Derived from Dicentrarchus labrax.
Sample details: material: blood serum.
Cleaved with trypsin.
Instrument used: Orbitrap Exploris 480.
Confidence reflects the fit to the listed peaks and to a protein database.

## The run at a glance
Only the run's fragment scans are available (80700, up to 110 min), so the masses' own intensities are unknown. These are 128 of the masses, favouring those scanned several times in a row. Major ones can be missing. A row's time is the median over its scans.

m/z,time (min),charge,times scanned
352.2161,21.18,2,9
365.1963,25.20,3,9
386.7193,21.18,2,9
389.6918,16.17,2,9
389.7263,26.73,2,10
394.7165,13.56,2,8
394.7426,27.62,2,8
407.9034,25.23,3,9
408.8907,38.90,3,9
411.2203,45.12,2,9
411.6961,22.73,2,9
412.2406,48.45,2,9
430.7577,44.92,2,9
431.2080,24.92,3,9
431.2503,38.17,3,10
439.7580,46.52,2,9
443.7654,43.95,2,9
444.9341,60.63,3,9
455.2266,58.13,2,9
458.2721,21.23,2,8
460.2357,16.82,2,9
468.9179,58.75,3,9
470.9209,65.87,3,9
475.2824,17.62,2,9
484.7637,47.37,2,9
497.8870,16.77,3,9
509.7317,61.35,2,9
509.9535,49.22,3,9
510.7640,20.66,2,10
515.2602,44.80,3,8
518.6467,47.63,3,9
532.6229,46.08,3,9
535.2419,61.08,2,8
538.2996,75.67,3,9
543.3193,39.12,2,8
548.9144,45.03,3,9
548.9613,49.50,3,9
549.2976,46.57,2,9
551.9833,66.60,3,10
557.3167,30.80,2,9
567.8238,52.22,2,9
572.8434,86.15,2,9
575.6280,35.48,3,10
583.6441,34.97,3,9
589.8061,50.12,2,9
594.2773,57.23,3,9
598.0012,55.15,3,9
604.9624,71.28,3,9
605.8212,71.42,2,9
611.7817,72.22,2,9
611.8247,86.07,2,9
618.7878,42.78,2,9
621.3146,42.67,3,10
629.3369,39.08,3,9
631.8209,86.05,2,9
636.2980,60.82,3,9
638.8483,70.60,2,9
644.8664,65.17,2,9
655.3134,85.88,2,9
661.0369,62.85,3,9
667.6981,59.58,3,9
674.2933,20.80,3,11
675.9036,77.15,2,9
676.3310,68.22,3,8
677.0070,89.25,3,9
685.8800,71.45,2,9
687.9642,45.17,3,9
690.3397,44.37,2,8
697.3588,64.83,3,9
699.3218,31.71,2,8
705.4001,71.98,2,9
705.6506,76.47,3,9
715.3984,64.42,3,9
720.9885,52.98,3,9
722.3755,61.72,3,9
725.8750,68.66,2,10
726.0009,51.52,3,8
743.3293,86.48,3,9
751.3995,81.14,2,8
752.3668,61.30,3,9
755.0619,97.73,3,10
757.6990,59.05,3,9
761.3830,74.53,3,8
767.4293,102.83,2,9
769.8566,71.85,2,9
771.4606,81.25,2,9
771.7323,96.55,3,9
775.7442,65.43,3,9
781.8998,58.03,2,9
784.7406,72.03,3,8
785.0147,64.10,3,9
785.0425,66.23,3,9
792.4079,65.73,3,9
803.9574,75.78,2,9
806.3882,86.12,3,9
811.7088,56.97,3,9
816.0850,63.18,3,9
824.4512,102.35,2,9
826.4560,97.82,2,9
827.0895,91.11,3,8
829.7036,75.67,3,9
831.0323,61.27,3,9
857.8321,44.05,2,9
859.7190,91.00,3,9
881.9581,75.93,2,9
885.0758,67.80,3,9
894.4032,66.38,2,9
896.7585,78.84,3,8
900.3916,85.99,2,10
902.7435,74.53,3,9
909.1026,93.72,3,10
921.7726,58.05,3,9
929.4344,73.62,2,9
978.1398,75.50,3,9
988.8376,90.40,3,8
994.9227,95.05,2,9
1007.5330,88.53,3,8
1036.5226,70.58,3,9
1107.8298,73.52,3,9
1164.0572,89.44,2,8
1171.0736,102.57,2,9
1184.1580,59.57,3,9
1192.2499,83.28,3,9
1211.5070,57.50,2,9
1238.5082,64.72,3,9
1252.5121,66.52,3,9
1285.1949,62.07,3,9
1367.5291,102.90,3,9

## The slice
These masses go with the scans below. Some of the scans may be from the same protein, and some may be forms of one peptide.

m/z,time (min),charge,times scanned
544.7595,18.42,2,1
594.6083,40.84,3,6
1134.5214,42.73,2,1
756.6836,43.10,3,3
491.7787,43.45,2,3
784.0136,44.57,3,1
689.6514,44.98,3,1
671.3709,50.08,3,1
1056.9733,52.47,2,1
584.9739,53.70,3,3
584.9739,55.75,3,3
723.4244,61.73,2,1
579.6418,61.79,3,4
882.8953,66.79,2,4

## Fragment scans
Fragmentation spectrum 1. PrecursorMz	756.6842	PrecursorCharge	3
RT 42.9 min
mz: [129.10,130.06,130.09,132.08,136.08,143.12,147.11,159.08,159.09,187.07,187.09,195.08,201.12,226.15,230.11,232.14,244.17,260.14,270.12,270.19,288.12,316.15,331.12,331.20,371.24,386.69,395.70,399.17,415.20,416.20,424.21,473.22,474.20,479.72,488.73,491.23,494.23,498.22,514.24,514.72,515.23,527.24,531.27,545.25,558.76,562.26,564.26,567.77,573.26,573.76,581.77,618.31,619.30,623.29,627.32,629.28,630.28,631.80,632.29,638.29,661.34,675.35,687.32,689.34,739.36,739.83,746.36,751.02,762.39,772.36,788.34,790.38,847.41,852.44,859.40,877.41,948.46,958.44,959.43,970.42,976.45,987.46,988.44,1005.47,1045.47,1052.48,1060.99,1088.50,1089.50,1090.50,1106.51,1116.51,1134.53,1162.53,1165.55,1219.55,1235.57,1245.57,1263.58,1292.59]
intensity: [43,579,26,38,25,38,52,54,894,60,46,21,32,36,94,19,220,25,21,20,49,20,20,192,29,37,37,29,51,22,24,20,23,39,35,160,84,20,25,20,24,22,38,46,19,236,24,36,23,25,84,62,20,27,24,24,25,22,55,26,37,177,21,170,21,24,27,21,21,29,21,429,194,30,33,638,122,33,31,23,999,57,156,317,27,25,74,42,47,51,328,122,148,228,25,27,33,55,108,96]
Interpreted peaks:
ion	m/z
y1	147.11
y2	244.17
y3	331.20
y4	491.23
y5	562.26
y6	675.35
y8	877.41
y9	1005.47
y10	1106.51
y11	1292.59
b2	270.19
b3	371.24
b4	531.27
b5	618.31
b6	689.34
b7	790.38
b7++	395.70
b8	847.41
b8++	424.21
b9	976.45
b9++	488.73
b10	1162.53
b10++	581.77
b11	1263.58
b11++	632.29
b13++	739.83
y1-H2O	129.10
y1-NH3	130.09
y2-H2O	226.15
y4-H2O	473.22
y4-NH3	474.20
y8-H2O	859.40
y9-H2O	987.46
y9-NH3	988.44
y9-H2O++	494.23
y10-H2O	1088.50
y10-NH3++	545.25
y11-NH3++	638.29
b7-H2O++	386.69
b8-H2O++	415.20
b9-H2O	958.44
b9-NH3	959.43
b9-H2O++	479.72
b11-H2O	1245.57
b11-H2O++	623.29
b12-H2O++	687.32
b14-H2O++	788.34
a6	661.34
a7	762.39
a9	948.46
precursor-NH3+++	751.02
precursor++	1134.53
int SA	159.08
int TQ	230.11
int QSD	331.12
W immonium	159.09
y10-H2O M+1	1089.50
y10-H2O M+2	1090.50
Candidate peptides:
#1 RLTC(+57.02)SATGEWTQSDLAC(+57.02)SPK | very high
From: Beta-2-glycoprotein 1 (LOC127354283, A0A8C4HII0)

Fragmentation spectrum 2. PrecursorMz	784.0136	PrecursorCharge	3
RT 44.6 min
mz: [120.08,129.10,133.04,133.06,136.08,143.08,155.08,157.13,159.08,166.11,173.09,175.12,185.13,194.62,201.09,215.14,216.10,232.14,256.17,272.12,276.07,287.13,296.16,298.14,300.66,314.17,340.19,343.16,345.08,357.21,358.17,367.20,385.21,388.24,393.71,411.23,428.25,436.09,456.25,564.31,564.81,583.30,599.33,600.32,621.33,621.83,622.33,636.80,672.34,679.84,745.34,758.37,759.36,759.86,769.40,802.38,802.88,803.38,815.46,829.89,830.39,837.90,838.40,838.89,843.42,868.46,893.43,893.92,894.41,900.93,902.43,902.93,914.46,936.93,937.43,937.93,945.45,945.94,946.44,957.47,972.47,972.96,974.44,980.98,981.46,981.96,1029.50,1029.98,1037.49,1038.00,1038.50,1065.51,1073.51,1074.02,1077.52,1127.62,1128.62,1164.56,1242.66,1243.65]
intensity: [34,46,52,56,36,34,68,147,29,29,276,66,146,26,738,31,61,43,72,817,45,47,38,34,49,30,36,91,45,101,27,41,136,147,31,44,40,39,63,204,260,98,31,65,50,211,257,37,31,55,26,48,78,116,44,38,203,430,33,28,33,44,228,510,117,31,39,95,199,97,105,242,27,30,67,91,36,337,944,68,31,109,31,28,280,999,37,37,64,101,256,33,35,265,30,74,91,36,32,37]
Interpreted peaks: -
Candidate peptides: unknown

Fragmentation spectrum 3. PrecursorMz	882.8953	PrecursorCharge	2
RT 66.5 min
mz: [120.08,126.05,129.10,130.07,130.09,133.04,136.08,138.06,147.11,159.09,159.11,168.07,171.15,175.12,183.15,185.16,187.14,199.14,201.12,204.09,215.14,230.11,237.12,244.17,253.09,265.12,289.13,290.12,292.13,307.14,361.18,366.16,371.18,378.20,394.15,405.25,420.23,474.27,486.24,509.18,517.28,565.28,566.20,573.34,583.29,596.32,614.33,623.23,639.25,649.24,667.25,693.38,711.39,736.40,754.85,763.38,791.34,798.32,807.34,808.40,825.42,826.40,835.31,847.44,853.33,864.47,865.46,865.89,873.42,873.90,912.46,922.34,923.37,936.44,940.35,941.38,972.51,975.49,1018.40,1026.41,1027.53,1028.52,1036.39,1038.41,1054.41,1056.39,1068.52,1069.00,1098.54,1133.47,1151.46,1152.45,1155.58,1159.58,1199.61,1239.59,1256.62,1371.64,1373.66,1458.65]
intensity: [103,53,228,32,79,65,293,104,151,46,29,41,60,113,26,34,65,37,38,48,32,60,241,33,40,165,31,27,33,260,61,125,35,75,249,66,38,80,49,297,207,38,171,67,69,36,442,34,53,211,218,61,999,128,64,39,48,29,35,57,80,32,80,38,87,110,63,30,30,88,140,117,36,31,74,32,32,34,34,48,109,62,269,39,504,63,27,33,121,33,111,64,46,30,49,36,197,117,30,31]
Interpreted peaks:
ion	m/z
y1	147.11
y2	307.14
y3	420.23
y4	517.28
y5	614.33
y6	711.39
y7	825.42
y8	912.46
y9	1098.54
y11	1256.62
y12	1371.64
y13++	754.85
b3	394.15
b4	509.18
b5	566.20
b6	667.25
b7	853.33
b9	1054.41
b10	1151.46
b13	1458.65
y1-H2O	129.10
y1-NH3	130.09
y2-H2O	289.13
y2-NH3	290.12
y7-NH3	808.40
y11-NH3	1239.59
b6-H2O	649.24
b8-H2O	922.34
b9-H2O	1036.39
a3	366.16
a9	1026.41
precursor-H2O++	873.90
int HD	253.09
int PLC(+57.02)	371.18
int PPPL	405.25
int PPPLC(+57.02)	565.28
C(cam) immonium	133.04
W immonium	159.09
Candidate peptides:
#1 C(+39.99)LHDGTWSNPPPLC(+57.02)K | moderate
From: Beta-2-glycoprotein 1 (LOC127354283, A0A8C4HII0), if the peptide is right

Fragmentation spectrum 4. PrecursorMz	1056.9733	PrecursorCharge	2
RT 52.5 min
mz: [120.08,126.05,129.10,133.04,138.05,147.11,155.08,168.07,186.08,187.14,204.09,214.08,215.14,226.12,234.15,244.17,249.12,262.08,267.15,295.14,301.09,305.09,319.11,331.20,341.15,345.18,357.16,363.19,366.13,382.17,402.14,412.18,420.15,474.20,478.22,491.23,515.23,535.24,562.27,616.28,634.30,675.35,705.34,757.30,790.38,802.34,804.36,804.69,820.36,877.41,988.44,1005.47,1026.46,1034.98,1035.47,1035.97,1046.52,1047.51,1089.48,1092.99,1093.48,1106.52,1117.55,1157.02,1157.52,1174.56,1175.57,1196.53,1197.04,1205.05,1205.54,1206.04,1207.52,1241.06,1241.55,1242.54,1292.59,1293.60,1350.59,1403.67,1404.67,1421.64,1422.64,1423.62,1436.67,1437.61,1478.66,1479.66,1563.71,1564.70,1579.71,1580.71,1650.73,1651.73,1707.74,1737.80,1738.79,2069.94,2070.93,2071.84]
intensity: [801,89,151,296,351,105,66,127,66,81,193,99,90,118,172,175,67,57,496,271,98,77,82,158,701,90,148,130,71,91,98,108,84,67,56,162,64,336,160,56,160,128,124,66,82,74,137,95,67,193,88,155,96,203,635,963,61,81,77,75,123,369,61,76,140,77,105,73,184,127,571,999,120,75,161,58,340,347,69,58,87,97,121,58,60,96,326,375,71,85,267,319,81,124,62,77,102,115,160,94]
Interpreted peaks:
ion	m/z
y1	147.11
y2	244.17
y3	331.20
y4	491.23
y5	562.27
y6	675.35
y7	790.38
y8	877.41
y9	1005.47
y10	1106.52
y11	1292.59
y12	1421.64
y13	1478.66
y14	1579.71
y15	1650.73
b2	215.14
b8	820.36
y1-H2O	129.10
y9-NH3	988.44
b3-H2O	357.16
b5-H2O	515.23
b8-H2O	802.34
a2	187.14
int C(+57.02)SA	319.11
int TGEW	474.20
C(cam) immonium	133.04
y11 M+1	1293.60
y12 M+1	1422.64
y13 M+1	1479.66
y14 M+1	1580.71
y15 M+1	1651.73
Candidate peptides:
#1 LTC(+57.02)SATGEWTQSDLAC(+57.02)SPK as its M+1 isotope | very high
From: Beta-2-glycoprotein 1 (LOC127354283, A0A8C4HII0)

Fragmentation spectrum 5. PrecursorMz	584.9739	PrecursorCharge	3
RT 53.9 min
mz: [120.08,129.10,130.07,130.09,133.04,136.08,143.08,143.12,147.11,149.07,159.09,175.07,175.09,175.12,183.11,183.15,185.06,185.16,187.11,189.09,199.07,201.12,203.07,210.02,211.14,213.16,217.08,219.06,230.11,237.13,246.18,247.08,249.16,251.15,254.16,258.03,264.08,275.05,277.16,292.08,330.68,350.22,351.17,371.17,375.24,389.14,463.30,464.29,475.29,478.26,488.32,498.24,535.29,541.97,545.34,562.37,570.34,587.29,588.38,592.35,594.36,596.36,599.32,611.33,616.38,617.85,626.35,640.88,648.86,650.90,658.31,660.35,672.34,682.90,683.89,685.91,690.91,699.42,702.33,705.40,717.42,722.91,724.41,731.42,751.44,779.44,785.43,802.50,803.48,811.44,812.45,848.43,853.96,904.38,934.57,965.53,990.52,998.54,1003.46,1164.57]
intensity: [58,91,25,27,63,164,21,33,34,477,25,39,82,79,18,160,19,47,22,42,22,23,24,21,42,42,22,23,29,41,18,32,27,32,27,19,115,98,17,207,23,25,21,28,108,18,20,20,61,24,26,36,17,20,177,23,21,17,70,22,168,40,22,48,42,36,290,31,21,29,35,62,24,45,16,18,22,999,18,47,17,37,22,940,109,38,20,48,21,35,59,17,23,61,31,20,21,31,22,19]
Interpreted peaks:
ion	m/z
y1	175.12
y6	660.35
y6++	330.68
y9	998.54
y11++	626.35
y12++	682.90
y13++	731.42
y14++	811.44
b2	292.08
y6-CH4SO	596.36
y7-CH4SO	724.41
y11-CH4SO++	594.36
y11-NH3++	617.85
y12-CH4SO++	650.90
y13-CH4SO++	699.42
y13-NH3++	722.91
y14-CH4SO++	779.44
a2	264.08
int C(+57.02)PI	371.17
C(cam) immonium	133.04
Candidate peptides:
#1 MC(+57.02)PIPRPLQPLAM(+15.99)GR | very high
From: Beta-2-glycoprotein 1 (LOC127354283, A0A8C4HII0)

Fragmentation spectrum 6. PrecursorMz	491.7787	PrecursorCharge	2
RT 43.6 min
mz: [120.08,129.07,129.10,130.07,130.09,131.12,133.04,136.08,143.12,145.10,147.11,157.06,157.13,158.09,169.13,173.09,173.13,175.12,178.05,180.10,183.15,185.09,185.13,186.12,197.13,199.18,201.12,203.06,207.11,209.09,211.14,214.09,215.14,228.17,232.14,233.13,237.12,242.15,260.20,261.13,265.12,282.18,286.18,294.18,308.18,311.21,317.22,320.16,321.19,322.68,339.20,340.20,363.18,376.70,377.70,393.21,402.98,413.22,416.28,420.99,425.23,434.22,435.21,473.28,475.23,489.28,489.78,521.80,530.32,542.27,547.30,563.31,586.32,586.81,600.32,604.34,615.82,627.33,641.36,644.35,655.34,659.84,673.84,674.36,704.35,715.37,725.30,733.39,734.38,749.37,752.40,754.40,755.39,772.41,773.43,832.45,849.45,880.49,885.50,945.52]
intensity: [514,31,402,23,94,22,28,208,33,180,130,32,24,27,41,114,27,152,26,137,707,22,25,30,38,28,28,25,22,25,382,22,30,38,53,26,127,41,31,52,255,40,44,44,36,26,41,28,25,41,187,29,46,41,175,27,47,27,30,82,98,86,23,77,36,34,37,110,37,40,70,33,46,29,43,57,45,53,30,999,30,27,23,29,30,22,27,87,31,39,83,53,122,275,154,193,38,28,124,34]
Interpreted peaks:
ion	m/z
y1	175.12
y2	232.14
y3	363.18
y4	434.22
y5	547.30
y6	644.35
y6++	322.68
y7	772.41
y8	885.50
b2	211.14
b3	339.20
y1-NH3	158.09
y6-NH3	627.33
y7-NH3	755.39
b3-H2O	321.19
a2	183.15
a3	311.21
int PLA	282.18
int PLAM	413.22
Candidate peptides:
#1 PLQPLAMGR | very high
From: Beta-2-glycoprotein 1 (LOC127354283, A0A8C4HII0)

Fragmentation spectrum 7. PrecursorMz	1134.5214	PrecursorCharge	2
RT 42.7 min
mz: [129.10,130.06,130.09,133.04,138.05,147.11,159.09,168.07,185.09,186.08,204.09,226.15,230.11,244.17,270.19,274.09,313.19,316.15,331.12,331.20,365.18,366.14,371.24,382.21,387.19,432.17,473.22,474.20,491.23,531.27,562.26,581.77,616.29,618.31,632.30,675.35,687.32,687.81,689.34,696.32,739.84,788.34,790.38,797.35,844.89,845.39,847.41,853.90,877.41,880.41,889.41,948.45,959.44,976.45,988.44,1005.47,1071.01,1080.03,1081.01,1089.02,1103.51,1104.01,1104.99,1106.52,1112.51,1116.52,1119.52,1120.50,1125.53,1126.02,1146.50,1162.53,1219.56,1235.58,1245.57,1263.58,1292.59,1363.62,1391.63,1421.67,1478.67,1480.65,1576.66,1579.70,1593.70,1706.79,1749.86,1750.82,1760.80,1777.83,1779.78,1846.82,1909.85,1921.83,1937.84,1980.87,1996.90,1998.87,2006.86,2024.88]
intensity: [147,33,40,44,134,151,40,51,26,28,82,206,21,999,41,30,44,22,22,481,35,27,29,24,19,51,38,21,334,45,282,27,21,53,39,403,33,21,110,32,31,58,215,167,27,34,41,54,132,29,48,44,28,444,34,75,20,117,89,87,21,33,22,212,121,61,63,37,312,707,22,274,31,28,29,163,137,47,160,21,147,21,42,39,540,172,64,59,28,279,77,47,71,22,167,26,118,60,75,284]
The same neutral mass as scan 1, at another charge and at about the same time. Recurring here: that scan's y3, y4, y5, y6, y8, y9, y10 and y11.
Interpreted peaks:
ion	m/z
y1	147.11
y2	244.17
y3	331.20
y4	491.23
y5	562.26
y6	675.35
y8	877.41
y9	1005.47
y10	1106.52
y11	1292.59
y14	1579.70
y18	1998.87
b2	270.19
b3	371.24
b4	531.27
b6	689.34
b7	790.38
b8	847.41
b9	976.45
b10	1162.53
b10++	581.77
b11	1263.58
b11++	632.30
b12	1391.63
b12++	696.32
b13	1478.67
b13++	739.84
b14	1593.70
b14++	797.35
b15	1706.79
b15++	853.90
b16	1777.83
b16++	889.41
b17	1937.84
b18	2024.88
y1-H2O	129.10
y1-NH3	130.09
y2-H2O	226.15
y3-H2O	313.19
y4-H2O	473.22
y4-NH3	474.20
y9-NH3	988.44
b11-H2O	1245.57
b12-H2O++	687.32
b12-NH3++	687.81
b14-NH3	1576.66
b14-H2O++	788.34
b15-H2O++	844.89
b15-NH3++	845.39
b16-NH3	1760.80
b16-H2O++	880.41
b18-H2O	2006.86
a9	948.45
a11	1235.58
a17	1909.85
precursor-NH3++	1126.02
int SP	185.09
int TQ	230.11
int SDL	316.15
int QSD	331.12
int SDLA	387.19
int TQSD	432.17
C(cam) immonium	133.04
W immonium	159.09
Candidate peptides:
#1 RLTC(+57.02)SATGEWTQSDLAC(+57.02)SPK | very high
From: Beta-2-glycoprotein 1 (LOC127354283, A0A8C4HII0)

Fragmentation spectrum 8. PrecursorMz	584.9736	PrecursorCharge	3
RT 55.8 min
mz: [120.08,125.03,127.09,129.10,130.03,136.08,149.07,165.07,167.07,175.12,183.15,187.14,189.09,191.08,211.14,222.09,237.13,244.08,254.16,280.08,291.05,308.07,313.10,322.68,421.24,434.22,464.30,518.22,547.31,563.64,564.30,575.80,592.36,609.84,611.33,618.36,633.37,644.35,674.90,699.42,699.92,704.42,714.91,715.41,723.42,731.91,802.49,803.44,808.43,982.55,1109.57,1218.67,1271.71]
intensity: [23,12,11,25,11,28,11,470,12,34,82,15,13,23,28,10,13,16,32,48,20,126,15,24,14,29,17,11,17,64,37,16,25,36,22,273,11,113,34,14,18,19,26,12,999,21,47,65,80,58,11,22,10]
Compared with scan 6, this peptide measures about 770.36 Da heavier. Recurring here: that scan's y1, y4, y5, y6 and y6++. Shifted by that mass: scan 6's b3 to 1109.57 (b9 here).
Interpreted peaks:
ion	m/z
y1	175.12
y4	434.22
y5	547.31
y6	644.35
y6++	322.68
y9	982.55
y11++	618.36
y12++	674.90
y13++	723.42
y14++	803.44
b2	308.07
b9	1109.57
y11-NH3	1218.67
y11-NH3++	609.84
y13-NH3++	714.91
b2-CH4SO	244.08
a2	280.08
precursor-CH4SO+++	563.64
int PI-CO	183.15
int PI	211.14
int PR	254.16
int PIPR	464.30
int PRPLQ	592.36
Candidate peptides:
#1 M(+15.99)C(+57.02)PIPRPLQPLAMGR | very high
From: Beta-2-glycoprotein 1 (LOC127354283, A0A8C4HII0)

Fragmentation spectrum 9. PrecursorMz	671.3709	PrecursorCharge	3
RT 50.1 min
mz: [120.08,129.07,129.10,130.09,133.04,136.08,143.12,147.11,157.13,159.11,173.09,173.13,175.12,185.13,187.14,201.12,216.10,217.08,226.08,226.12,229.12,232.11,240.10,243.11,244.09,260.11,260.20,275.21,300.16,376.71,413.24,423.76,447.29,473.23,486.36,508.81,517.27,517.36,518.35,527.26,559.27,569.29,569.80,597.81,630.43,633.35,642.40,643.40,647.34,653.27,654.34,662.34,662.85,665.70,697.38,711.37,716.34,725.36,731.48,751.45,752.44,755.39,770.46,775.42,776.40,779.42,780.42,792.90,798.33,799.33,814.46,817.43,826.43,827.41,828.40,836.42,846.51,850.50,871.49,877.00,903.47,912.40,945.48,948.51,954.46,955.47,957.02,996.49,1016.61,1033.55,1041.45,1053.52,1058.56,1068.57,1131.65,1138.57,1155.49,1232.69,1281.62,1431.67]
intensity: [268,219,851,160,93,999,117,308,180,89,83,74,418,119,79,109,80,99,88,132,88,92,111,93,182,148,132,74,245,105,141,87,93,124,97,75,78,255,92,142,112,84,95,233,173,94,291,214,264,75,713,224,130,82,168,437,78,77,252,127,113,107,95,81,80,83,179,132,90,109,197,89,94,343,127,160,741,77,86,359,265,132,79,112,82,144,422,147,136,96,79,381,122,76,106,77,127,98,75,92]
Interpreted peaks:
ion	m/z
y1	175.12
y5	630.43
y6	731.48
y7	846.51
y7++	423.76
y9	1016.61
y9++	508.81
y10	1131.65
y11	1232.69
y16++	877.00
y17++	957.02
b2	260.11
b4	473.23
b7	780.42
b9	996.49
b10	1053.52
b10++	527.26
b12	1281.62
y17-NH3++	948.51
a2	232.11
precursor-NH3+++	665.70
C(cam) immonium	133.04
Candidate peptides:
#1 VC(+57.02)GRPPITDGIDTLTLKR | very high
From: Beta-2-glycoprotein 1 (LOC127354283, A0A8C4HII0)

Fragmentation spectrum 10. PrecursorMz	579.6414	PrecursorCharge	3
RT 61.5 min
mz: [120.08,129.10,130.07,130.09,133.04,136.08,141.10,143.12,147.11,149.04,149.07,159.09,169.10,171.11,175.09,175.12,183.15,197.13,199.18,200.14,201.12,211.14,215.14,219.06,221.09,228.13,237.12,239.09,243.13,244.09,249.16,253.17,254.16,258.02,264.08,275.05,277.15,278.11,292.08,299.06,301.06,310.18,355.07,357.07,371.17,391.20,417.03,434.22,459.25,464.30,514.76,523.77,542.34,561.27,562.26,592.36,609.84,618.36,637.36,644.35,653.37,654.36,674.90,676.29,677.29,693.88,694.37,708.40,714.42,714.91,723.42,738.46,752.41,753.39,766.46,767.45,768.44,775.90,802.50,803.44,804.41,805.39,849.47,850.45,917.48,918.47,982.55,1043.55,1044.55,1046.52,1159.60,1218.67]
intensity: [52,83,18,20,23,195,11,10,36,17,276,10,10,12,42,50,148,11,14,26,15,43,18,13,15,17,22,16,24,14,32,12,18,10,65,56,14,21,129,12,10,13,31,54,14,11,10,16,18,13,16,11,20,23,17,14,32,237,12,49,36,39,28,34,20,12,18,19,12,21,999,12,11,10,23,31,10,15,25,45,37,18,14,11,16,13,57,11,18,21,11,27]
Compared with scan 8, the neutral mass is about 16.00 Da lighter. The peaks in common include scan 8's y1, y4, y6, y9, y11++, y12++, y13++ and y14++. Shifted by that mass: that scan's b2 to 292.08.
Interpreted peaks:
ion	m/z
y1	175.12
y4	434.22
y6	644.35
y9	982.55
y11++	618.36
y12++	674.90
y13++	723.42
y14++	803.44
b2	292.08
b13++	753.39
y11-NH3	1218.67
y11-NH3++	609.84
y13-NH3++	714.91
a2	264.08
int PI-CO	183.15
int PI	211.14
int PR	254.16
int C(+57.02)PI	371.17
C(cam) immonium	133.04
Candidate peptides:
#1 MC(+57.02)PIPRPLQPLAMGR | very high
From: Beta-2-glycoprotein 1 (LOC127354283, A0A8C4HII0)

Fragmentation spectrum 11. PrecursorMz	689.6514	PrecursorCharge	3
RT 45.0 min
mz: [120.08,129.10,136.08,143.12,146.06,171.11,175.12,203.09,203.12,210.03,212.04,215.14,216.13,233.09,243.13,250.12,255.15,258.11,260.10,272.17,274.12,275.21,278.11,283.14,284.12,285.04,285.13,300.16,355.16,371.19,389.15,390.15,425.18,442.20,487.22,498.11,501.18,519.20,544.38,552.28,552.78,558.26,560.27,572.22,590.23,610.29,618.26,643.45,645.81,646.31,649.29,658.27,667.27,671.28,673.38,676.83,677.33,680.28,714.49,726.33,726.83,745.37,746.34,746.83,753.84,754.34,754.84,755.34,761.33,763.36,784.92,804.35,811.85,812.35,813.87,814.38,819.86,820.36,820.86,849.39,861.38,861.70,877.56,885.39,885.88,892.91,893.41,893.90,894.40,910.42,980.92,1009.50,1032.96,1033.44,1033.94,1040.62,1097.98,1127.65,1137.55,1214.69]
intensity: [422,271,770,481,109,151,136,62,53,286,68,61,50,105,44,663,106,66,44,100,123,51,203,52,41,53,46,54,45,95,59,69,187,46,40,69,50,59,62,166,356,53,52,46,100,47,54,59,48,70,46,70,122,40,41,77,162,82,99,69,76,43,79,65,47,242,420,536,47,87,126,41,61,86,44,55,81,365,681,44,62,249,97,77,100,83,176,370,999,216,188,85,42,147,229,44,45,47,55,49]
Interpreted peaks: -
Candidate peptides: no reliable match

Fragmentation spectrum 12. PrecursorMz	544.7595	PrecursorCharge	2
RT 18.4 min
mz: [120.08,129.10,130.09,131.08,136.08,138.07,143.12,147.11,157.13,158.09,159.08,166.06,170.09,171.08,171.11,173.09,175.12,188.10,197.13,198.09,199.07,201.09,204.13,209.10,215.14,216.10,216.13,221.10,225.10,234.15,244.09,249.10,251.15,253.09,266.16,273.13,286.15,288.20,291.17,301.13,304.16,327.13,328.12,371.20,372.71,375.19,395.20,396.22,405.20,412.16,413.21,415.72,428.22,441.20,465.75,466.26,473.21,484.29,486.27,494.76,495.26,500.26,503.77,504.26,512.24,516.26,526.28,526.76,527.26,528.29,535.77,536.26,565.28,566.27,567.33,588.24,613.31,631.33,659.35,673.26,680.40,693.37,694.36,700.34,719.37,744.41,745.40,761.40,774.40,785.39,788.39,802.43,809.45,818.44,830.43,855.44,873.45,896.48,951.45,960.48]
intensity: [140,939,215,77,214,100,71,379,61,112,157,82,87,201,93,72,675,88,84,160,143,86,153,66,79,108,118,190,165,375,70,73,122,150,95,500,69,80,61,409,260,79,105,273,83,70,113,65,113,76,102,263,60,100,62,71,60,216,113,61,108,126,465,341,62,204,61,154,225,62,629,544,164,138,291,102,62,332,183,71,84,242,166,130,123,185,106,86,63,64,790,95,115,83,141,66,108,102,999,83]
Interpreted peaks: -
Candidate peptides: unidentified

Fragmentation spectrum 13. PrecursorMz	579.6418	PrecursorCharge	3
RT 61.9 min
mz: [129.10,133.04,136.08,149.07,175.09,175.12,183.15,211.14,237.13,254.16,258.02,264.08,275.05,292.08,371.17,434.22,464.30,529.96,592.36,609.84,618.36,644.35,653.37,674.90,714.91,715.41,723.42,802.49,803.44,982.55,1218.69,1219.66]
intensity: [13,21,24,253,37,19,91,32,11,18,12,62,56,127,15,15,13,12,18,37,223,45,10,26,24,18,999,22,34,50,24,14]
The same precursor as scan 10 and at about the same time. Shared peaks include scan 10's y1, y4, y6, y9, y11++, y12++, y13++ and y14++.
Interpreted peaks:
ion	m/z
y1	175.12
y4	434.22
y6	644.35
y9	982.55
y11++	618.36
y12++	674.90
y13++	723.42
y14++	803.44
b2	292.08
y11-NH3	1218.69
y11-NH3++	609.84
y13-NH3++	714.91
a2	264.08
int PI-CO	183.15
int PI	211.14
int PR	254.16
int C(+57.02)PI	371.17
int PIPR	464.30
int PRPLQ	592.36
C(cam) immonium	133.04
Candidate peptides:
#1 MC(+57.02)PIPRPLQPLAMGR | very high
From: Beta-2-glycoprotein 1 (LOC127354283, A0A8C4HII0)

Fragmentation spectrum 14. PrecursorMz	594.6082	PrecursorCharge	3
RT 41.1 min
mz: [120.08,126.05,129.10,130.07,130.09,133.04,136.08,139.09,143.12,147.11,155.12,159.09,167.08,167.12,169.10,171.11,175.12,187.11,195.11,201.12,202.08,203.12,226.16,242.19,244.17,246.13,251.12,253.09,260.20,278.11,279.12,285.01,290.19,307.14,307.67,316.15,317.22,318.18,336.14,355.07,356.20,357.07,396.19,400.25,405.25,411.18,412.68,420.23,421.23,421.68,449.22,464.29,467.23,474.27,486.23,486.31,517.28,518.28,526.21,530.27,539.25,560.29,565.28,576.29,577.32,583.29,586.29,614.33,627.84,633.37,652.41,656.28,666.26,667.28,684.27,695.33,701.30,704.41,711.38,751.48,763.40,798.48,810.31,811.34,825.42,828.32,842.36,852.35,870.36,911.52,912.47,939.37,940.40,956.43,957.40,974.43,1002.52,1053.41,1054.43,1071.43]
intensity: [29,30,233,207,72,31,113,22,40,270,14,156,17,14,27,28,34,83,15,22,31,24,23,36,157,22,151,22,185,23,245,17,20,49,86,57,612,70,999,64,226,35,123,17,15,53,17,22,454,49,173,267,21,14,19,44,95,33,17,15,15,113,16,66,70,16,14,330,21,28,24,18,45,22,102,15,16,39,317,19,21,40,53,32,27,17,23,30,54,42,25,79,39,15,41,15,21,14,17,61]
Interpreted peaks:
ion	m/z
y1	147.11
y2	307.14
y3	420.23
y4	517.28
y5	614.33
y5++	307.67
y6	711.38
y6++	356.20
y7	825.42
b3	411.18
b4	526.21
b6	684.27
b7	870.36
b9	1071.43
y1-H2O	129.10
y1-NH3	130.09
b6-H2O	666.26
b7-H2O	852.35
b8-H2O	939.37
b9-H2O	1053.41
a1	133.04
a2	246.13
a6	656.28
a7	842.36
int PPPL	405.25
int PPPLC(+57.02)	565.28
W immonium	159.09
Candidate peptides:
#1 C(+57.02)LHDGTWSNPPPLC(+57.02)K | very high
From: Beta-2-glycoprotein 1 (LOC127354283, A0A8C4HII0)

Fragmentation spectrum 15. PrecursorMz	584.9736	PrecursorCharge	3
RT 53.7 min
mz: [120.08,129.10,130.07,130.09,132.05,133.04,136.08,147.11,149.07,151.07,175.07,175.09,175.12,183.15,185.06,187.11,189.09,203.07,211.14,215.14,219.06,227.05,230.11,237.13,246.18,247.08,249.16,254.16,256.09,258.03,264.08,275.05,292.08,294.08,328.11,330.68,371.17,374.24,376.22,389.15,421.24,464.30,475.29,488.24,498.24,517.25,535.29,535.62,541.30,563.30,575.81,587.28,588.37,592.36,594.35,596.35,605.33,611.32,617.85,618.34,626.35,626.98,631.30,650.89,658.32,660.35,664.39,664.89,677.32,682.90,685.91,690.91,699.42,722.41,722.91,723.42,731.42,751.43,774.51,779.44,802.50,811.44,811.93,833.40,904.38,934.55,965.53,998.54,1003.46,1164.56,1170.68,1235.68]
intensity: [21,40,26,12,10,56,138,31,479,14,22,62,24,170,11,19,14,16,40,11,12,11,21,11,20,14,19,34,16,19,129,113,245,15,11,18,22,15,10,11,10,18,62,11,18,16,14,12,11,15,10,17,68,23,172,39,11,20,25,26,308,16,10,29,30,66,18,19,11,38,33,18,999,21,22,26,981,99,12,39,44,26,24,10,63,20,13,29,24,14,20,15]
Same precursor as scan 5 and at about the same time. The peaks in common include scan 5's y1, y6, y6++, y9, y11++, y12++, y13++ and y14++.
Interpreted peaks:
ion	m/z
y1	175.12
y5	563.30
y6	660.35
y6++	330.68
y9	998.54
y11++	626.35
y12++	682.90
y13++	731.42
y14++	811.44
b2	292.08
y6-CH4SO	596.35
y9-CH4SO	934.55
y11-CH4SO++	594.35
y11-NH3++	617.85
y12-CH4SO++	650.89
y13-CH4SO++	699.42
y13-NH3++	722.91
y14-CH4SO++	779.44
a2	264.08
int C(+57.02)PI	371.17
int PIPR	464.30
int PRPLQ	592.36
C(cam) immonium	133.04
y13-NH3++ M+1	723.42
Candidate peptides:
#1 MC(+57.02)PIPRPLQPLAM(+15.99)GR | very high
From: Beta-2-glycoprotein 1 (LOC127354283, A0A8C4HII0)

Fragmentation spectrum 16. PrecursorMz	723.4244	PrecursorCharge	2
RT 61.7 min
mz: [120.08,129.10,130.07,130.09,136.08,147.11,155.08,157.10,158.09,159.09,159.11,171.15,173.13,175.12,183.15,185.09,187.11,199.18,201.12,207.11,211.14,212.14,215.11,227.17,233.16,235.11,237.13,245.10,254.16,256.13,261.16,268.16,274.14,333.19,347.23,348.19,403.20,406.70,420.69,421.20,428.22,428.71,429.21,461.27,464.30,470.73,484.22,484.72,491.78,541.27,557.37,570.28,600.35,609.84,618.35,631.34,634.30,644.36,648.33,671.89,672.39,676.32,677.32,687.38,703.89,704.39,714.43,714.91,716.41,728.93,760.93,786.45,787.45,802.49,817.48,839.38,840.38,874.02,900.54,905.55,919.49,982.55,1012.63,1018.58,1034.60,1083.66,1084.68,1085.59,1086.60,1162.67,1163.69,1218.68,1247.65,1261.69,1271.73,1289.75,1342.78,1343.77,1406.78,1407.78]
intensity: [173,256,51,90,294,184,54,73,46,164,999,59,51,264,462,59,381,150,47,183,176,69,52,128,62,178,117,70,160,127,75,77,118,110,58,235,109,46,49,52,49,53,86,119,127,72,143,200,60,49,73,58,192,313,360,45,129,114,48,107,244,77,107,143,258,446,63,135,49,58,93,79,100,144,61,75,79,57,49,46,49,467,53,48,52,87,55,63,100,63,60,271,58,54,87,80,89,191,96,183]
Relative to scan 10, this peptide measures about 291.07 Da lighter. Shared peaks include scan 10's y1, y6, y9 and y11++.
Interpreted peaks:
ion	m/z
y1	175.12
y6	644.36
y9	982.55
y9++	491.78
y11++	618.35
b2	211.14
b4	464.30
b7	802.49
b9	1012.63
b10	1083.66
b12	1271.73
y1-NH3	158.09
y2-NH3	215.11
y11-NH3	1218.68
y11-NH3++	609.84
a2	183.15
precursor-H2O++	714.43
precursor-NH3++	714.91
Candidate peptides:
#1 PIPRPLQPLAMGR | very high
From: Beta-2-glycoprotein 1 (LOC127354283, A0A8C4HII0)

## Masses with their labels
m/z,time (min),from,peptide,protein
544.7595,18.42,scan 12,unknown,-
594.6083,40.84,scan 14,C(+57.02)LHDGTWSNPPPLC(+57.02)K,Beta-2-glycoprotein 1 (A0A8C4HII0)
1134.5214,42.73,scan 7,RLTC(+57.02)SATGEWTQSDLAC(+57.02)SPK,Beta-2-glycoprotein 1 (A0A8C4HII0)
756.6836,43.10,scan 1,RLTC(+57.02)SATGEWTQSDLAC(+57.02)SPK,Beta-2-glycoprotein 1 (A0A8C4HII0)
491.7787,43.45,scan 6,PLQPLAMGR,Beta-2-glycoprotein 1 (A0A8C4HII0)
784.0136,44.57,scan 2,unknown,-
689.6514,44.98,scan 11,unknown,-
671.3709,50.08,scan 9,VC(+57.02)GRPPITDGIDTLTLKR,Beta-2-glycoprotein 1 (A0A8C4HII0)
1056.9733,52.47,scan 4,LTC(+57.02)SATGEWTQSDLAC(+57.02)SPK as its M+1 isotope,Beta-2-glycoprotein 1 (A0A8C4HII0)
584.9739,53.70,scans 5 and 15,MC(+57.02)PIPRPLQPLAM(+15.99)GR,Beta-2-glycoprotein 1 (A0A8C4HII0)
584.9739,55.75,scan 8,M(+15.99)C(+57.02)PIPRPLQPLAMGR,Beta-2-glycoprotein 1 (A0A8C4HII0)
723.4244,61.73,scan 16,PIPRPLQPLAMGR,Beta-2-glycoprotein 1 (A0A8C4HII0)
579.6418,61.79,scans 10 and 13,MC(+57.02)PIPRPLQPLAMGR,Beta-2-glycoprotein 1 (A0A8C4HII0)
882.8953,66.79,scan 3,C(+39.99)LHDGTWSNPPPLC(+57.02)K (uncertain),"Beta-2-glycoprotein 1 (A0A8C4HII0), if the peptide is right"

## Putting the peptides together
- Scans 1, 4, 5, 6, 7, 8, 9, 10, 13, 14, 15 and 16: 7 peptides of Beta-2-glycoprotein 1 (LOC127354283, A0A8C4HII0). These scans cover residues 24-41, 66-100 and 127-141 of its 362 residues. Scan 3 may belong here too.